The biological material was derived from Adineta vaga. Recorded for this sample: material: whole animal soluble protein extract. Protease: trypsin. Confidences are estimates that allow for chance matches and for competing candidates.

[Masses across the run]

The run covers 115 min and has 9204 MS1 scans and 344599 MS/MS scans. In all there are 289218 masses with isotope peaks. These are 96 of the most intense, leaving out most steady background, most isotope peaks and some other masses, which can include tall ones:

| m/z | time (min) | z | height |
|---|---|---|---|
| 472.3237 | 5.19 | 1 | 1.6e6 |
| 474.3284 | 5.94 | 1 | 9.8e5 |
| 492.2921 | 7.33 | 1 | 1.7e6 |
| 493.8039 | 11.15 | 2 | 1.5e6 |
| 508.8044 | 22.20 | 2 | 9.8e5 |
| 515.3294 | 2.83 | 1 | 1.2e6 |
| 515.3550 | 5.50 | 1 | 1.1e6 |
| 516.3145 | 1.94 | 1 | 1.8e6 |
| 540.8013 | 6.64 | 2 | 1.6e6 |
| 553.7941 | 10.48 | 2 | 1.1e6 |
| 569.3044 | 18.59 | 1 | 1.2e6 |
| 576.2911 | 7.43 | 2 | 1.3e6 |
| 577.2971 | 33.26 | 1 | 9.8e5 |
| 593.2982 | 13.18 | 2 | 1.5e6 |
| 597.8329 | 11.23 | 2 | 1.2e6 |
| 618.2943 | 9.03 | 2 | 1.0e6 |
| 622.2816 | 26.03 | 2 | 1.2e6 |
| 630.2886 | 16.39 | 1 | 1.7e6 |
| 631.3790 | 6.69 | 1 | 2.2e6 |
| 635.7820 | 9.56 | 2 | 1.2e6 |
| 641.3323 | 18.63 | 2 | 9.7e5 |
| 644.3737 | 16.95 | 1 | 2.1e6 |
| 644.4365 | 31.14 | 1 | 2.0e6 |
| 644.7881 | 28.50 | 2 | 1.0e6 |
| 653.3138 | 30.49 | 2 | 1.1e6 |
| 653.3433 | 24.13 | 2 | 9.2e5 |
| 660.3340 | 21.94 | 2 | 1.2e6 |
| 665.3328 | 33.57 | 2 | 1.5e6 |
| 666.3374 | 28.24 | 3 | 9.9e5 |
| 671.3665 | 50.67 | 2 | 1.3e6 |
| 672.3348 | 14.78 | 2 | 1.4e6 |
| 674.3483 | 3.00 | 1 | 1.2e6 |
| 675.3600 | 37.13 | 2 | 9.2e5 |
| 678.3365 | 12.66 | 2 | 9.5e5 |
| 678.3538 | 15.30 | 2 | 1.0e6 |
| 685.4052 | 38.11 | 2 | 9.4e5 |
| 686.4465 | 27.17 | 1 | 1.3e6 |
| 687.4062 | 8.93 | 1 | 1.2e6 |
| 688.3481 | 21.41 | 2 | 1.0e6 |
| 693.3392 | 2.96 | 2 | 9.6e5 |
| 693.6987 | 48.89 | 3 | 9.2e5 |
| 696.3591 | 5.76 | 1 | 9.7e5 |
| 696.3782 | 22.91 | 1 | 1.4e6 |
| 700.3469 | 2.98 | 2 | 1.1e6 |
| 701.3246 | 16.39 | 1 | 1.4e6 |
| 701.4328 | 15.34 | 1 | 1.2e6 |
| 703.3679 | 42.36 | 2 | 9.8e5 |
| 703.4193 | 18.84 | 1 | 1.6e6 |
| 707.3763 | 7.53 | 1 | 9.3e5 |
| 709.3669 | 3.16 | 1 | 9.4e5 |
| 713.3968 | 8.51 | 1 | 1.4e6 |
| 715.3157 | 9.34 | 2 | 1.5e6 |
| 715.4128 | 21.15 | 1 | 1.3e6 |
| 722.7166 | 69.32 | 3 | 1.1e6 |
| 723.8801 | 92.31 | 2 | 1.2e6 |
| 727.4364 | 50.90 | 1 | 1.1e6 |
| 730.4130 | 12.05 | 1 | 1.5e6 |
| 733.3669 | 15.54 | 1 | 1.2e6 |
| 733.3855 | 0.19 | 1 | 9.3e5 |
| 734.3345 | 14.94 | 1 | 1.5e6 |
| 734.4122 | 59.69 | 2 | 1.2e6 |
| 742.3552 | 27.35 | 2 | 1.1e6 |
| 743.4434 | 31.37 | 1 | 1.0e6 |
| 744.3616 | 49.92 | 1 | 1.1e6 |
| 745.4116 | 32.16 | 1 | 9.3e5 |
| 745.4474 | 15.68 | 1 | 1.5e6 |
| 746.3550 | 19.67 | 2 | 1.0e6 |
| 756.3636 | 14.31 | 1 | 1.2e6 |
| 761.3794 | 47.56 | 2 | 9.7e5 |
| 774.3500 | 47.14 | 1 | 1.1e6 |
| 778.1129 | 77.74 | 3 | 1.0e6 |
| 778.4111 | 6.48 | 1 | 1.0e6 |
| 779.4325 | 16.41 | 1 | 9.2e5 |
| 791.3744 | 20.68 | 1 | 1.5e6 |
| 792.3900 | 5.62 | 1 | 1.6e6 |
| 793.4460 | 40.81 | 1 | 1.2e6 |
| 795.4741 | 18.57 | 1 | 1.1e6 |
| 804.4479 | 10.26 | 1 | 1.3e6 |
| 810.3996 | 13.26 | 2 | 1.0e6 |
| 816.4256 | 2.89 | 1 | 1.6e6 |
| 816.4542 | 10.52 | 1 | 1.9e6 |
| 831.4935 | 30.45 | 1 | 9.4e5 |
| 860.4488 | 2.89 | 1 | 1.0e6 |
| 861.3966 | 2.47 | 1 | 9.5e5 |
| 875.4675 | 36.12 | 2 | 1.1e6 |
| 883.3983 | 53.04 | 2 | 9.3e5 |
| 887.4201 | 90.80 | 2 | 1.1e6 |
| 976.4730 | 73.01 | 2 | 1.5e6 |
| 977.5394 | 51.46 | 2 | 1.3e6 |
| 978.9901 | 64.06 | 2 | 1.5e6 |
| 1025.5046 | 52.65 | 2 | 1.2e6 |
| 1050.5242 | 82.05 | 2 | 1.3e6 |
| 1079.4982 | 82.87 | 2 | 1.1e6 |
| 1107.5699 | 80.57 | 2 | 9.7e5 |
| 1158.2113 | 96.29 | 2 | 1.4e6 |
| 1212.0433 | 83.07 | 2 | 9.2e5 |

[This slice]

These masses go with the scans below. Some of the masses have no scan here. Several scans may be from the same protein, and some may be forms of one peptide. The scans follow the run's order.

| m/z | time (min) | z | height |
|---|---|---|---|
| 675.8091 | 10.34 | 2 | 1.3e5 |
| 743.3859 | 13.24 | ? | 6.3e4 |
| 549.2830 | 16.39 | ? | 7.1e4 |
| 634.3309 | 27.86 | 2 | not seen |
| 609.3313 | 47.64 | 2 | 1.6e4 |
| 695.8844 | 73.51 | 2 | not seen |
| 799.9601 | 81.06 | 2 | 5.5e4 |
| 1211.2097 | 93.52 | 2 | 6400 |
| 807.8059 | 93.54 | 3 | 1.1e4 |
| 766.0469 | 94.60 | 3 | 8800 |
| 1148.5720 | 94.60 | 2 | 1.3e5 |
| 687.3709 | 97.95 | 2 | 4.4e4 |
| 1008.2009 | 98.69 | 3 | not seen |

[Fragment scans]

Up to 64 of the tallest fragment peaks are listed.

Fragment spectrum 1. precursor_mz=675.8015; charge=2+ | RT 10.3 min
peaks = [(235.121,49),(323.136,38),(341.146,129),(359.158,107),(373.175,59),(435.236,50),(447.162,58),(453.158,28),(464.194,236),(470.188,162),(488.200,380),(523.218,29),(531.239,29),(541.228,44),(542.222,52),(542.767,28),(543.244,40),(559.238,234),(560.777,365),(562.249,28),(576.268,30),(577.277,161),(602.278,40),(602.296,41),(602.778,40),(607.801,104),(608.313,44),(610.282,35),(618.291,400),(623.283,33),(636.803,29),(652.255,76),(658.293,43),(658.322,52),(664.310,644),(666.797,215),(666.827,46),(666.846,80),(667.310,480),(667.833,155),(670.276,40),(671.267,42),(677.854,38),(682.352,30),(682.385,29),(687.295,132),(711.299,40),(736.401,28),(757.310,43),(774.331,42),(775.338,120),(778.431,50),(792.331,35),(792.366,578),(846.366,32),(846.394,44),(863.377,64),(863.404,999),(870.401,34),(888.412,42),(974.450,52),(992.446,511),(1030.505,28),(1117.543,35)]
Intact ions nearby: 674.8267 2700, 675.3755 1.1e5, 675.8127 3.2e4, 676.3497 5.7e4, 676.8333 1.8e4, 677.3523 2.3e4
Peak assignments: 341.146 is b3-H2O+, 359.158 is b3+, 373.175 is int DKE, 447.162 is y3-NH3+, 464.194 is y3+, 470.188 is b4-H2O+, 488.200 is b4+, 531.239 is a5+, 541.228 is b5-H2O+, 559.238 is b5+, 560.777 is y9++, 577.277 is y4+, 618.291 is y10++, 664.310 is y5+, 666.797 is precursor-H2O++, 670.276 is b6-NH3+, 687.295 is b6+, 757.310 is b7-NH3+, 774.331 is b7+, 775.338 is y6-NH3+, 792.366 is y6+, 863.404 is y7+, 974.450 is y8-H2O+, 992.446 is y8+
Likeliest peptide: DDKEAQSIC(+57.02)ER
Estimated confidence: near certain
Source protein: AP complex subunit beta (EDS130_LOCUS4006, A0A813RH00, Adineta ricciae)

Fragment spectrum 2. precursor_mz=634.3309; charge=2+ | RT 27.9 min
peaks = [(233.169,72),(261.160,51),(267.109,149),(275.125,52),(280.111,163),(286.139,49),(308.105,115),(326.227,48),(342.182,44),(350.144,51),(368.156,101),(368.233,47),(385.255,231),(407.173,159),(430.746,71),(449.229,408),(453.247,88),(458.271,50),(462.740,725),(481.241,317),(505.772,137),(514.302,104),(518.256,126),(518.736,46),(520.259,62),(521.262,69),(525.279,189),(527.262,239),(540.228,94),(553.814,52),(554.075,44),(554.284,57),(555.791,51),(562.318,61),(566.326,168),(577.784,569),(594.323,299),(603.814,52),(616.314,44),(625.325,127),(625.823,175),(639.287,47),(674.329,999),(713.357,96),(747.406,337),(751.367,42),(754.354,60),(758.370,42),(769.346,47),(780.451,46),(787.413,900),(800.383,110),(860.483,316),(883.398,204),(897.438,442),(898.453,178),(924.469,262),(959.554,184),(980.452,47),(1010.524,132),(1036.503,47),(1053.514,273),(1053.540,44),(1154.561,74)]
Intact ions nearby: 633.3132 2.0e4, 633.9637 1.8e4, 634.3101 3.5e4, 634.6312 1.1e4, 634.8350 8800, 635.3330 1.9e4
Peak assignments: 267.109 is int EH, 350.144 is int TEH-H2O, 368.156 is int TEH, 368.233 is y3-NH3+, 385.255 is y3+, 453.247 is a4+, 462.740 is y7++, 481.241 is b4+, 514.302 is y4+, 518.256 is y8-H2O++, 527.262 is y8++, 566.326 is a5+, 577.784 is y9++, 594.323 is b5+, 625.325 is precursor-H2O++, 625.823 is precursor-H2O++ 13C, 674.329 is y5+, 754.354 is b6+, 787.413 is y6+, 883.398 is b7+, 924.469 is y7+, 980.452 is b8+, 1053.514 is y8+, 1154.561 is y9+
Likeliest peptide: ITEHLC(+57.02)EPLR
Estimated confidence: near certain
Source protein: AP complex subunit beta (EDS130_LOCUS4006, A0A813RH00, Adineta ricciae)

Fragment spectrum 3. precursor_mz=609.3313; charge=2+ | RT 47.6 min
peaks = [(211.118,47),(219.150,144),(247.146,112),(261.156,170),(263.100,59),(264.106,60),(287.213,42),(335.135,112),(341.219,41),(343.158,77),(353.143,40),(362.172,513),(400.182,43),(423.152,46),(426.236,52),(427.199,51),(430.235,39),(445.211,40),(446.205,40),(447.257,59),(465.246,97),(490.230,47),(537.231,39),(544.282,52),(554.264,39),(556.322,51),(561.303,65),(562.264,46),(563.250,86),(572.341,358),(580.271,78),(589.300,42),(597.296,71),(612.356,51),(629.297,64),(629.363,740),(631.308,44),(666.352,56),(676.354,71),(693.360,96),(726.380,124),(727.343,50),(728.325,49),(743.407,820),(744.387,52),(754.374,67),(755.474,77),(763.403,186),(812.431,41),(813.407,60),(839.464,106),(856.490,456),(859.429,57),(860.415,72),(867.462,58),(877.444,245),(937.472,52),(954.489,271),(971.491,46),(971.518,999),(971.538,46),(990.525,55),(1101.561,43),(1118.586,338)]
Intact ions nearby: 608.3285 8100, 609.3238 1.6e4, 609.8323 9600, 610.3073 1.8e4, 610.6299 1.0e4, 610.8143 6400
Peak assignments: 219.150 is a2+, 247.146 is b2+, 261.156 is y2+, 362.172 is b3+, 400.182 is int DLNG, 426.236 is int PTIN, 490.230 is int FDLN, 561.303 is a5+, 572.341 is y5+, 589.300 is b5+, 629.297 is b6-NH3+, 629.363 is y6+, 726.380 is y7-NH3+, 743.407 is y7+, 839.464 is y8-NH3+, 856.490 is y8+, 954.489 is y9-NH3+, 971.518 is y9+, 1101.561 is y10-NH3+, 1118.586 is y10+
Likeliest peptide: VFDLNGPTINK
Estimated confidence: near certain
Source protein: AP complex subunit beta (EDS130_LOCUS4006, A0A813RH00, Adineta ricciae)

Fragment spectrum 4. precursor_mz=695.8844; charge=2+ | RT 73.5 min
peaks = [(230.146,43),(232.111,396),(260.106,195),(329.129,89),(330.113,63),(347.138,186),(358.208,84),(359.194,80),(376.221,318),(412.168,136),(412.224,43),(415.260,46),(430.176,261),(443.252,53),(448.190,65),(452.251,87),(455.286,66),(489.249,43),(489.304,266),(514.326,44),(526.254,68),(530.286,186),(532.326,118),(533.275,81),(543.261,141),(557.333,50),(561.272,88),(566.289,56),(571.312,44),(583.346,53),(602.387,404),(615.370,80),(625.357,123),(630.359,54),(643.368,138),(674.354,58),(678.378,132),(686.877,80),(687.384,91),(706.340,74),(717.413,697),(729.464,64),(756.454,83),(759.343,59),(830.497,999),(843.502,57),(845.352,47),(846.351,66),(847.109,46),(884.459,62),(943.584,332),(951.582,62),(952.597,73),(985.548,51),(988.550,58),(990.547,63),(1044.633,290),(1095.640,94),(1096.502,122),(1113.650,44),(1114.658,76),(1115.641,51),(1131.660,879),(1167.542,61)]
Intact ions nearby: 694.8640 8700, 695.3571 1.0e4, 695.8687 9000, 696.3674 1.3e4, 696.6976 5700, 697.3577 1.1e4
Peak assignments: 230.146 is y2-H2O+, 232.111 is a2+, 260.106 is b2+, 329.129 is b3-H2O+, 347.138 is b3+, 358.208 is y3-H2O+, 359.194 is y3-NH3+, 376.221 is y3+, 430.176 is b4-H2O+, 443.252 is int TLID, 448.190 is b4+, 455.286 is int LIDL, 489.304 is y4+, 533.275 is a5+, 543.261 is b5-H2O+, 557.333 is y10-H2O++, 561.272 is b5+, 602.387 is y5+, 674.354 is b6+, 686.877 is precursor-H2O++, 687.384 is precursor-H2O++ 13C, 717.413 is y6+, 830.497 is y7+, 884.459 is b8-H2O+, 943.584 is y8+, 1044.633 is y9+, 1113.650 is y10-H2O+, 1131.660 is y10+
Likeliest peptide: C(+57.02)VSTLIDLIQTK
Estimated confidence: near certain
Source protein: AP complex subunit beta (EDS130_LOCUS4006, A0A813RH00, Adineta ricciae)

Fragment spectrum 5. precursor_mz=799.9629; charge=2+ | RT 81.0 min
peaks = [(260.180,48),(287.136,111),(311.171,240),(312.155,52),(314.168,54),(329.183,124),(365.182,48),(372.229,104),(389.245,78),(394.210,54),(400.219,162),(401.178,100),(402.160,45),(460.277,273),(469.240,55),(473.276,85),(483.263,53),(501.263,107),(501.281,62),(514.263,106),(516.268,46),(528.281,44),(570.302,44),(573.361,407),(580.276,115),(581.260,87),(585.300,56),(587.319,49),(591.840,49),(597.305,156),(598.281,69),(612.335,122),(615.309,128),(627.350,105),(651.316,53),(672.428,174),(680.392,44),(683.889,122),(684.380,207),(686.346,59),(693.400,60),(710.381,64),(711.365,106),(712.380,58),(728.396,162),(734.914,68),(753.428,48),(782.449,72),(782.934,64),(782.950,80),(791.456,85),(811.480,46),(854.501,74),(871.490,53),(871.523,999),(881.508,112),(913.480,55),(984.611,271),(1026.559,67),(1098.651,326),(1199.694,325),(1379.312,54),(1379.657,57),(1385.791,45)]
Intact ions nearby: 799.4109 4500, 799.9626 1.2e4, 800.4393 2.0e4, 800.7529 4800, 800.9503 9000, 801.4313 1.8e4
Peak assignments: 287.136 is int TNA, 311.171 is b3-H2O+, 312.155 is b3-NH3+, 329.183 is b3+, 389.245 is y3+, 400.219 is b4+, 401.178 is int NATN, 460.277 is y4+, 501.263 is b5+, 573.361 is y5+, 587.319 is a6+, 591.840 is y11-NH3++, 597.305 is b6-H2O+, 598.281 is b6-NH3+, 615.309 is b6+, 627.350 is y12-NH3++, 672.428 is y6+, 683.889 is y13-H2O++, 684.380 is y13-NH3++, 710.381 is b7-H2O+, 711.365 is b7-NH3+, 728.396 is b7+, 791.456 is precursor-NH3++, 854.501 is y8-NH3+, 871.523 is y8+, 984.611 is y9+, 1026.559 is b10+, 1098.651 is y10+, 1199.694 is y11+
Likeliest peptide: LTNATNIAQVLAELK
Estimated confidence: near certain
Source protein: AP complex subunit beta (EDS130_LOCUS4006, A0A813RH00, Adineta ricciae)

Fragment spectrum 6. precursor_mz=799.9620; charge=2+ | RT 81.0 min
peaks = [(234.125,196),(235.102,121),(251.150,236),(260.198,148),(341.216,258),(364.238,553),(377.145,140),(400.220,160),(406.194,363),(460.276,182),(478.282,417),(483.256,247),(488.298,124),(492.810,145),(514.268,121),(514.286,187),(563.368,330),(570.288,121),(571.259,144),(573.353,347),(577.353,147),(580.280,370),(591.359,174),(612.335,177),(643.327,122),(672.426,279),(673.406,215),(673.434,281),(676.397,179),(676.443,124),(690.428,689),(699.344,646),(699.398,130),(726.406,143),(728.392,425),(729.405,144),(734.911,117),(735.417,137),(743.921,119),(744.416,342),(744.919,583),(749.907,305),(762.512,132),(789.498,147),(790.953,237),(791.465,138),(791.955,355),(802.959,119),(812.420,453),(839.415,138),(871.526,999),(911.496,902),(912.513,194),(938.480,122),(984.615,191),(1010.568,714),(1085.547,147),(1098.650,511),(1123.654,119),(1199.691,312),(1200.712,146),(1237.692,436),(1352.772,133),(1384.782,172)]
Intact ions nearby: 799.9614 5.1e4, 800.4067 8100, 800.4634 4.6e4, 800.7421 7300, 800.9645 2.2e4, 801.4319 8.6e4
The same precursor as scan 5 and at about the same time. The peaks in common include scan 5's b7+, y4+, y5+, y6+, y8+, y9+, y10+ and y11+.
Peak assignments: 260.198 is y2+, 341.216 is int QVL, 400.220 is b4+, 460.276 is y4+, 483.256 is b5-H2O+, 492.810 is y9++, 573.353 is y5+, 591.359 is y11-H2O++, 672.426 is y6+, 728.392 is b7+, 734.911 is y14-NH3++, 735.417 is y14-NH3++ 13C, 790.953 is precursor-H2O++, 871.526 is y8+, 984.615 is y9+, 1098.650 is y10+, 1199.691 is y11+, 1384.782 is y13+
Likeliest peptide: LTNATNIAQVLAELK
Estimated confidence: near certain
Source protein: AP complex subunit beta (EDS130_LOCUS4006, A0A813RH00, Adineta ricciae)

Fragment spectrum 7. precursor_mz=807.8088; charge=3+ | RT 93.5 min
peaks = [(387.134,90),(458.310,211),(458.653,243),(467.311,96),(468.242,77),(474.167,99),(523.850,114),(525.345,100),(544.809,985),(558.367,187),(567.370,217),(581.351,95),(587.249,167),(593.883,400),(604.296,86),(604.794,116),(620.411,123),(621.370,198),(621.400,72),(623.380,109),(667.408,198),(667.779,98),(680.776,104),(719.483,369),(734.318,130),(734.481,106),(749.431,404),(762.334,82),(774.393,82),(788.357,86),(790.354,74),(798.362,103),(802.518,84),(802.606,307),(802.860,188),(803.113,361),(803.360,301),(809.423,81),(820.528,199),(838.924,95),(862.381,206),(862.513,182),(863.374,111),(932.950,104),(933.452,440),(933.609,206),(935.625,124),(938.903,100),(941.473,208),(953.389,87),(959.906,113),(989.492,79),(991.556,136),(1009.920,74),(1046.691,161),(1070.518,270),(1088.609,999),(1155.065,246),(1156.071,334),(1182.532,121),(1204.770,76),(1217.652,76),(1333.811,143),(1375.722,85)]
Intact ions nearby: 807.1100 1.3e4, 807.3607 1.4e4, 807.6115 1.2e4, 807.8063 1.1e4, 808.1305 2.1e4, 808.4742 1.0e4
Peak assignments: 458.310 is y4+, 467.311 is b9++, 468.242 is int PEIQ, 523.850 is b10++, 544.809 is y9++, 558.367 is b11-H2O++, 567.370 is b11++, 593.883 is b12-H2O++, 620.411 is b6+, 621.370 is y5+, 621.400 is int PPLVTL, 667.408 is b13++, 719.483 is b7+, 749.431 is y6+, 802.518 is b8-H2O+, 820.528 is b8+, 862.513 is y7+, 933.609 is b9+, 991.556 is y8+, 1046.691 is b10+, 1088.609 is y9+, 1204.770 is b12+, 1217.652 is y10+, 1333.811 is b13+, 1375.722 is y12+
Likeliest peptide: KLAPPLVTLLSAEPEIQYVALR
Estimated confidence: near certain
Source protein: AP complex subunit beta (EDS130_LOCUS4006, A0A813RH00, Adineta ricciae)

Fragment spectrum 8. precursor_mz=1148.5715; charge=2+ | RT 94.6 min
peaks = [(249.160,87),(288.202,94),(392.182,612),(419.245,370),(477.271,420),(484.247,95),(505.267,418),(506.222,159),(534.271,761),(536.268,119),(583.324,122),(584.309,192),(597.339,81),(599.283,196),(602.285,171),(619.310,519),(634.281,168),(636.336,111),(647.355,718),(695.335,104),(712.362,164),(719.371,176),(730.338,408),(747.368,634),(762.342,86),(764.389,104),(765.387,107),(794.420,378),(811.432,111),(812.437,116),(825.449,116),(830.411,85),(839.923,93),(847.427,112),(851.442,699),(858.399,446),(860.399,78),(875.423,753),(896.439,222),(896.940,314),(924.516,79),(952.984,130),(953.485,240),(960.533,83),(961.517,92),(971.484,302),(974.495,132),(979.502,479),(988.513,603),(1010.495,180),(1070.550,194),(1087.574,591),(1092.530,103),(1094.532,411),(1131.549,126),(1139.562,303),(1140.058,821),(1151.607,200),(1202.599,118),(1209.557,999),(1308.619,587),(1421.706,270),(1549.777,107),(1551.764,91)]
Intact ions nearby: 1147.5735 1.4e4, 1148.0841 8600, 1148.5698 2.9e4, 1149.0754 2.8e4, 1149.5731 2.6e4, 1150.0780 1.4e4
Peak assignments: 249.160 is a2+, 288.202 is y2+, 392.182 is b3+, 419.245 is y3+, 477.271 is a4+, 505.267 is b4+, 506.222 is int YDIN, 534.271 is y4+, 602.285 is b5-NH3+, 619.310 is b5+, 647.355 is y5+, 719.371 is a6+, 730.338 is b6-NH3+, 747.368 is b6+, 794.420 is y6+, 830.411 is y14-H2O++, 847.427 is a7+, 851.442 is y7+, 858.399 is b7-NH3+, 875.423 is b7+, 896.439 is y15++, 896.940 is y15++ 13C, 952.984 is y16++, 953.485 is y16++ 13C, 971.484 is b8-NH3+, 979.502 is y8+, 988.513 is b8+, 1010.495 is y17++, 1070.550 is b9-NH3+, 1087.574 is b9+, 1094.532 is y9+, 1139.562 is precursor-H2O++, 1140.058 is precursor-NH3++, 1202.599 is b10+, 1209.557 is y10+, 1308.619 is y11+, 1421.706 is y12+, 1549.777 is y13+
Likeliest peptide: LYDINQQLVDDQGFLDMLR
Estimated confidence: near certain
Source protein: AP complex subunit beta (EDS130_LOCUS4006, A0A813RH00, Adineta ricciae)

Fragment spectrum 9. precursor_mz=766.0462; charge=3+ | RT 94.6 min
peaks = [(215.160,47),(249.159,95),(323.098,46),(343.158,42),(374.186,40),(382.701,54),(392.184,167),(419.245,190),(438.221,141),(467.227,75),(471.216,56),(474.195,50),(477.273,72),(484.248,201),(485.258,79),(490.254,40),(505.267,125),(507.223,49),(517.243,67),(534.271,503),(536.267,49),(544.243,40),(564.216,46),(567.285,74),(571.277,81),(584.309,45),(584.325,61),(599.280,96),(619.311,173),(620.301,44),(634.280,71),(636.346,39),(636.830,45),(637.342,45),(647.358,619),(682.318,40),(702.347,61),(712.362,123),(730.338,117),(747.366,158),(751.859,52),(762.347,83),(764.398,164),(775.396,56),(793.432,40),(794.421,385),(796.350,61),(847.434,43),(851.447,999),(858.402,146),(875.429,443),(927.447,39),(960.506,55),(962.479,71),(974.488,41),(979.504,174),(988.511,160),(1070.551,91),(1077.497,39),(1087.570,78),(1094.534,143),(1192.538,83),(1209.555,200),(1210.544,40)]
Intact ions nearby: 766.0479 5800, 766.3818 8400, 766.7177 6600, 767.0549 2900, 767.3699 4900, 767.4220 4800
Same neutral mass as scan 8, at another charge and at about the same time. The peaks in common include that scan's y3+, y4+, y5+, y6+, y7+, y8+, y9+ and y10+.
Peak assignments: 249.159 is a2+, 392.184 is b3+, 419.245 is y3+, 477.273 is a4+, 490.254 is y8++, 505.267 is b4+, 517.243 is y4-NH3+, 534.271 is y4+, 619.311 is b5+, 647.358 is y5+, 702.347 is y12-H2O++, 730.338 is b6-NH3+, 747.366 is b6+, 775.396 is y13++, 794.421 is y6+, 847.434 is a7+, 851.447 is y7+, 858.402 is b7-NH3+, 875.429 is b7+, 962.479 is y8-NH3+, 979.504 is y8+, 988.511 is b8+, 1070.551 is b9-NH3+, 1077.497 is y9-NH3+, 1087.570 is b9+, 1094.534 is y9+, 1192.538 is y10-NH3+, 1209.555 is y10+
Likeliest peptide: LYDINQQLVDDQGFLDMLR
Estimated confidence: near certain
Source protein: AP complex subunit beta (EDS130_LOCUS4006, A0A813RH00, Adineta ricciae)

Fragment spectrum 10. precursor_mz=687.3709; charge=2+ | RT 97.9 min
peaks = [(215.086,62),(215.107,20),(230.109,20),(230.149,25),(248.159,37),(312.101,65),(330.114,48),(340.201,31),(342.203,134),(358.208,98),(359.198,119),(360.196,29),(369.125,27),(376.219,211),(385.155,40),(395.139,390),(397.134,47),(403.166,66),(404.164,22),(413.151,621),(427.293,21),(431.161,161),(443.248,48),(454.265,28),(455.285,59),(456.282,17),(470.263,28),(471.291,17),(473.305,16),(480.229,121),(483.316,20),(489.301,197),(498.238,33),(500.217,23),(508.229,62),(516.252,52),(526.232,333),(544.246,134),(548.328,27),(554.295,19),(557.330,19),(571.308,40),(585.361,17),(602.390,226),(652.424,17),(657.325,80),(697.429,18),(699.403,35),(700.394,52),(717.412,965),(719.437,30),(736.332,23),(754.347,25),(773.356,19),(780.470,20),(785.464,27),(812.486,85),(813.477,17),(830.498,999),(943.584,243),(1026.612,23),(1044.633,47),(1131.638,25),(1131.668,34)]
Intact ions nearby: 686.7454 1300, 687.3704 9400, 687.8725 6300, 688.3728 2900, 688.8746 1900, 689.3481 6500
Against scan 4, this peptide measures about 17.03 Da lighter. The peaks in common include scan 4's y3+, y4+, y5+, y6+, y7+, y8+, y9+ and y10+. Moved by the same mass: scan 4's b3+ to 330.114, b4+ to 431.161, b5+ to 544.246, b6+ to 657.325.
Peak assignments: 215.086 is a2+, 230.149 is y2-H2O+, 248.159 is y2+, 312.101 is b3-H2O+, 330.114 is b3+, 342.203 is int LID, 358.208 is y3-H2O+, 359.198 is y3-NH3+, 376.219 is y3+, 403.166 is a4+, 413.151 is b4-H2O+, 431.161 is b4+, 443.248 is int TLID, 455.285 is int LIDL, 456.282 is int LIQT, 470.263 is int DLIQ, 471.291 is y4-H2O+, 489.301 is y4+, 516.252 is a5+, 526.232 is b5-H2O+, 544.246 is b5+, 557.330 is y10-H2O++, 585.361 is y5-NH3+, 602.390 is y5+, 657.325 is b6+, 699.403 is y6-H2O+, 700.394 is y6-NH3+, 717.412 is y6+, 754.347 is b7-H2O+, 812.486 is y7-H2O+, 813.477 is y7-NH3+, 830.498 is y7+, 943.584 is y8+, 1026.612 is y9-H2O+, 1044.633 is y9+, 1131.668 is y10+
Likeliest peptide: C(+39.99)VSTLIDLIQTK
Estimated confidence: likely
Source protein: AP complex subunit beta (EDS130_LOCUS4006, A0A813RH00, Adineta ricciae), if the peptide is right

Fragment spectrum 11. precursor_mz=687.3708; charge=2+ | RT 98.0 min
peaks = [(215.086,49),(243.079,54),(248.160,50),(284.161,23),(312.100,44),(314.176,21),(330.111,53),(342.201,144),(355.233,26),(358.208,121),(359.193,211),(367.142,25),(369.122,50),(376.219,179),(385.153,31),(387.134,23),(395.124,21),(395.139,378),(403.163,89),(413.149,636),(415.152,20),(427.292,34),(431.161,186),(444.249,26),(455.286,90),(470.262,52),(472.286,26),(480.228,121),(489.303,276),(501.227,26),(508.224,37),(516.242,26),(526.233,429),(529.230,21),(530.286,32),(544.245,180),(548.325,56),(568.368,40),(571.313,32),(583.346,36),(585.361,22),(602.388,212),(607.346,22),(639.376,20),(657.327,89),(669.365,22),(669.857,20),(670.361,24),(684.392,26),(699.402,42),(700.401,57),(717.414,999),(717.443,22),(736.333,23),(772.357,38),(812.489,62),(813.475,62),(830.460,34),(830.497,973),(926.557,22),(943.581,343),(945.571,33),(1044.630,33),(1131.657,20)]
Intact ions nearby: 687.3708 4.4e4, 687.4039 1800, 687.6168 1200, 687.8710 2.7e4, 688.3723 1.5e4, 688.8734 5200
Compared with scan 4, this peptide measures about 17.03 Da lighter. The peaks in common include scan 4's y3+, y4+, y5+, y6+, y7+, y8+, y9+ and y10+. Shifted by that mass: that scan's b2+ to 243.079, b3+ to 330.111, b4+ to 431.161, b5+ to 544.245, b6+ to 657.327.
Peak assignments: 215.086 is a2+, 243.079 is b2+, 248.160 is y2+, 312.100 is b3-H2O+, 330.111 is b3+, 342.201 is int LID, 355.233 is int LIQ, 358.208 is y3-H2O+, 359.193 is y3-NH3+, 376.219 is y3+, 403.163 is a4+, 413.149 is b4-H2O+, 431.161 is b4+, 455.286 is int LIDL, 470.262 is int DLIQ, 489.303 is y4+, 526.233 is b5-H2O+, 544.245 is b5+, 585.361 is y5-NH3+, 602.388 is y5+, 657.327 is b6+, 699.402 is y6-H2O+, 717.414 is y6+, 772.357 is b7+, 812.489 is y7-H2O+, 813.475 is y7-NH3+, 830.497 is y7+, 926.557 is y8-NH3+, 943.581 is y8+, 1044.630 is y9+, 1131.657 is y10+
Likeliest peptide: C(+39.99)VSTLIDLIQTK
Estimated confidence: likely
Source protein: AP complex subunit beta (EDS130_LOCUS4006, A0A813RH00, Adineta ricciae), if the peptide is right

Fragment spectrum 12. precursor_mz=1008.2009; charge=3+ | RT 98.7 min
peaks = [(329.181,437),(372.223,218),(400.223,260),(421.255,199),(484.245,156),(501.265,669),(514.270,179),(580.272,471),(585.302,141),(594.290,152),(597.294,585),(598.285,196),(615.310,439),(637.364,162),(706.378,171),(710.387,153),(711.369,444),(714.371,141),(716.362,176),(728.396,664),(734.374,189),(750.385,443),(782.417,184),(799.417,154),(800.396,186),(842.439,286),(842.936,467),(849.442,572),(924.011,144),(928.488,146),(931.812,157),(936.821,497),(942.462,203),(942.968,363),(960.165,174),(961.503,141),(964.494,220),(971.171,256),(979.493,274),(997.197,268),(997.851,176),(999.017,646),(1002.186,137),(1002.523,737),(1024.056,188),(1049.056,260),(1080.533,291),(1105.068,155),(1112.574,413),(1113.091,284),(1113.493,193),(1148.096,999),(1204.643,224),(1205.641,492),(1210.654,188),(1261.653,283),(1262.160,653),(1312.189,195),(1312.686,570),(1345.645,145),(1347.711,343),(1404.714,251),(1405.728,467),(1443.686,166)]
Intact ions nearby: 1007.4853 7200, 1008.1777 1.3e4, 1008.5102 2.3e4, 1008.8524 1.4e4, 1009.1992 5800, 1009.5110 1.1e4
Compared with scan 5, the neutral mass is about 1423.67 Da heavier. Recurring here: scan 5's b3+, b4+, b5+, b6+ and b7+.
Peak assignments: 329.181 is b3+, 372.223 is a4+, 400.223 is b4+, 421.255 is y3+, 484.245 is b5-NH3+, 501.265 is b5+, 597.294 is b6-H2O+, 598.285 is b6-NH3+, 615.310 is b6+, 710.387 is b7-H2O+, 711.369 is b7-NH3+, 728.396 is b7+, 750.385 is y6+, 782.417 is b8-NH3+, 799.417 is b8+, 842.439 is y14++, 842.936 is y14++ 13C, 849.442 is y7+, 928.488 is b17-NH3++, 936.821 is y25+++, 942.462 is y16++, 942.968 is y16++ 13C, 999.017 is y17++, 1002.186 is precursor-H2O+++, 1002.523 is precursor-NH3+++, 1112.574 is y19++, 1148.096 is y20++, 1204.643 is y21++, 1261.653 is y22++, 1262.160 is y22++ 13C, 1312.189 is y23++, 1312.686 is y23++ 13C, 1347.711 is y24++, 1404.714 is y25++
Likeliest peptide: LTNATNIAQVLAELKEYATEVDVDFVR
Estimated confidence: near certain
Source protein: AP complex subunit beta (EDS130_LOCUS4006, A0A813RH00, Adineta ricciae)

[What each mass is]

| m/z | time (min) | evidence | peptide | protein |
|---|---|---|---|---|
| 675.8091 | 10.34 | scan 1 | DDKEAQSIC(+57.02)ER | AP complex subunit beta (A0A813RH00) |
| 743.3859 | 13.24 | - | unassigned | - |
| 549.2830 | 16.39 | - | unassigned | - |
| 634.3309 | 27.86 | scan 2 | ITEHLC(+57.02)EPLR | AP complex subunit beta (A0A813RH00) |
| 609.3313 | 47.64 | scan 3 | VFDLNGPTINK | AP complex subunit beta (A0A813RH00) |
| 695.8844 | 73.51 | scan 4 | C(+57.02)VSTLIDLIQTK | AP complex subunit beta (A0A813RH00) |
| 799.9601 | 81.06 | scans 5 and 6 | LTNATNIAQVLAELK | AP complex subunit beta (A0A813RH00) |
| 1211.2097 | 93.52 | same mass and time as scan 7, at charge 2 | KLAPPLVTLLSAEPEIQYVALR | AP complex subunit beta (A0A813RH00) |
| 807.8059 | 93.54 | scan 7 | KLAPPLVTLLSAEPEIQYVALR | AP complex subunit beta (A0A813RH00) |
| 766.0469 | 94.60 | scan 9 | LYDINQQLVDDQGFLDMLR | AP complex subunit beta (A0A813RH00) |
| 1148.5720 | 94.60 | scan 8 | LYDINQQLVDDQGFLDMLR | AP complex subunit beta (A0A813RH00) |
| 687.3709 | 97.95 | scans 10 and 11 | C(+39.99)VSTLIDLIQTK (uncertain) | AP complex subunit beta (A0A813RH00), if the peptide is right |
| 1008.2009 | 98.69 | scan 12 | LTNATNIAQVLAELKEYATEVDVDFVR | AP complex subunit beta (A0A813RH00) |

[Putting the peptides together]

- Scans 1, 2, 3, 4, 5, 6, 7, 8, 9 and 12: 8 peptides of AP complex subunit beta (EDS130_LOCUS4006, A0A813RH00, Adineta ricciae). These scans cover residues 117-126, 147-165, 195-205, 232-242, 282-303, 344-370 and 390-401 of its 977 residues. Scans 10 and 11 may belong here too.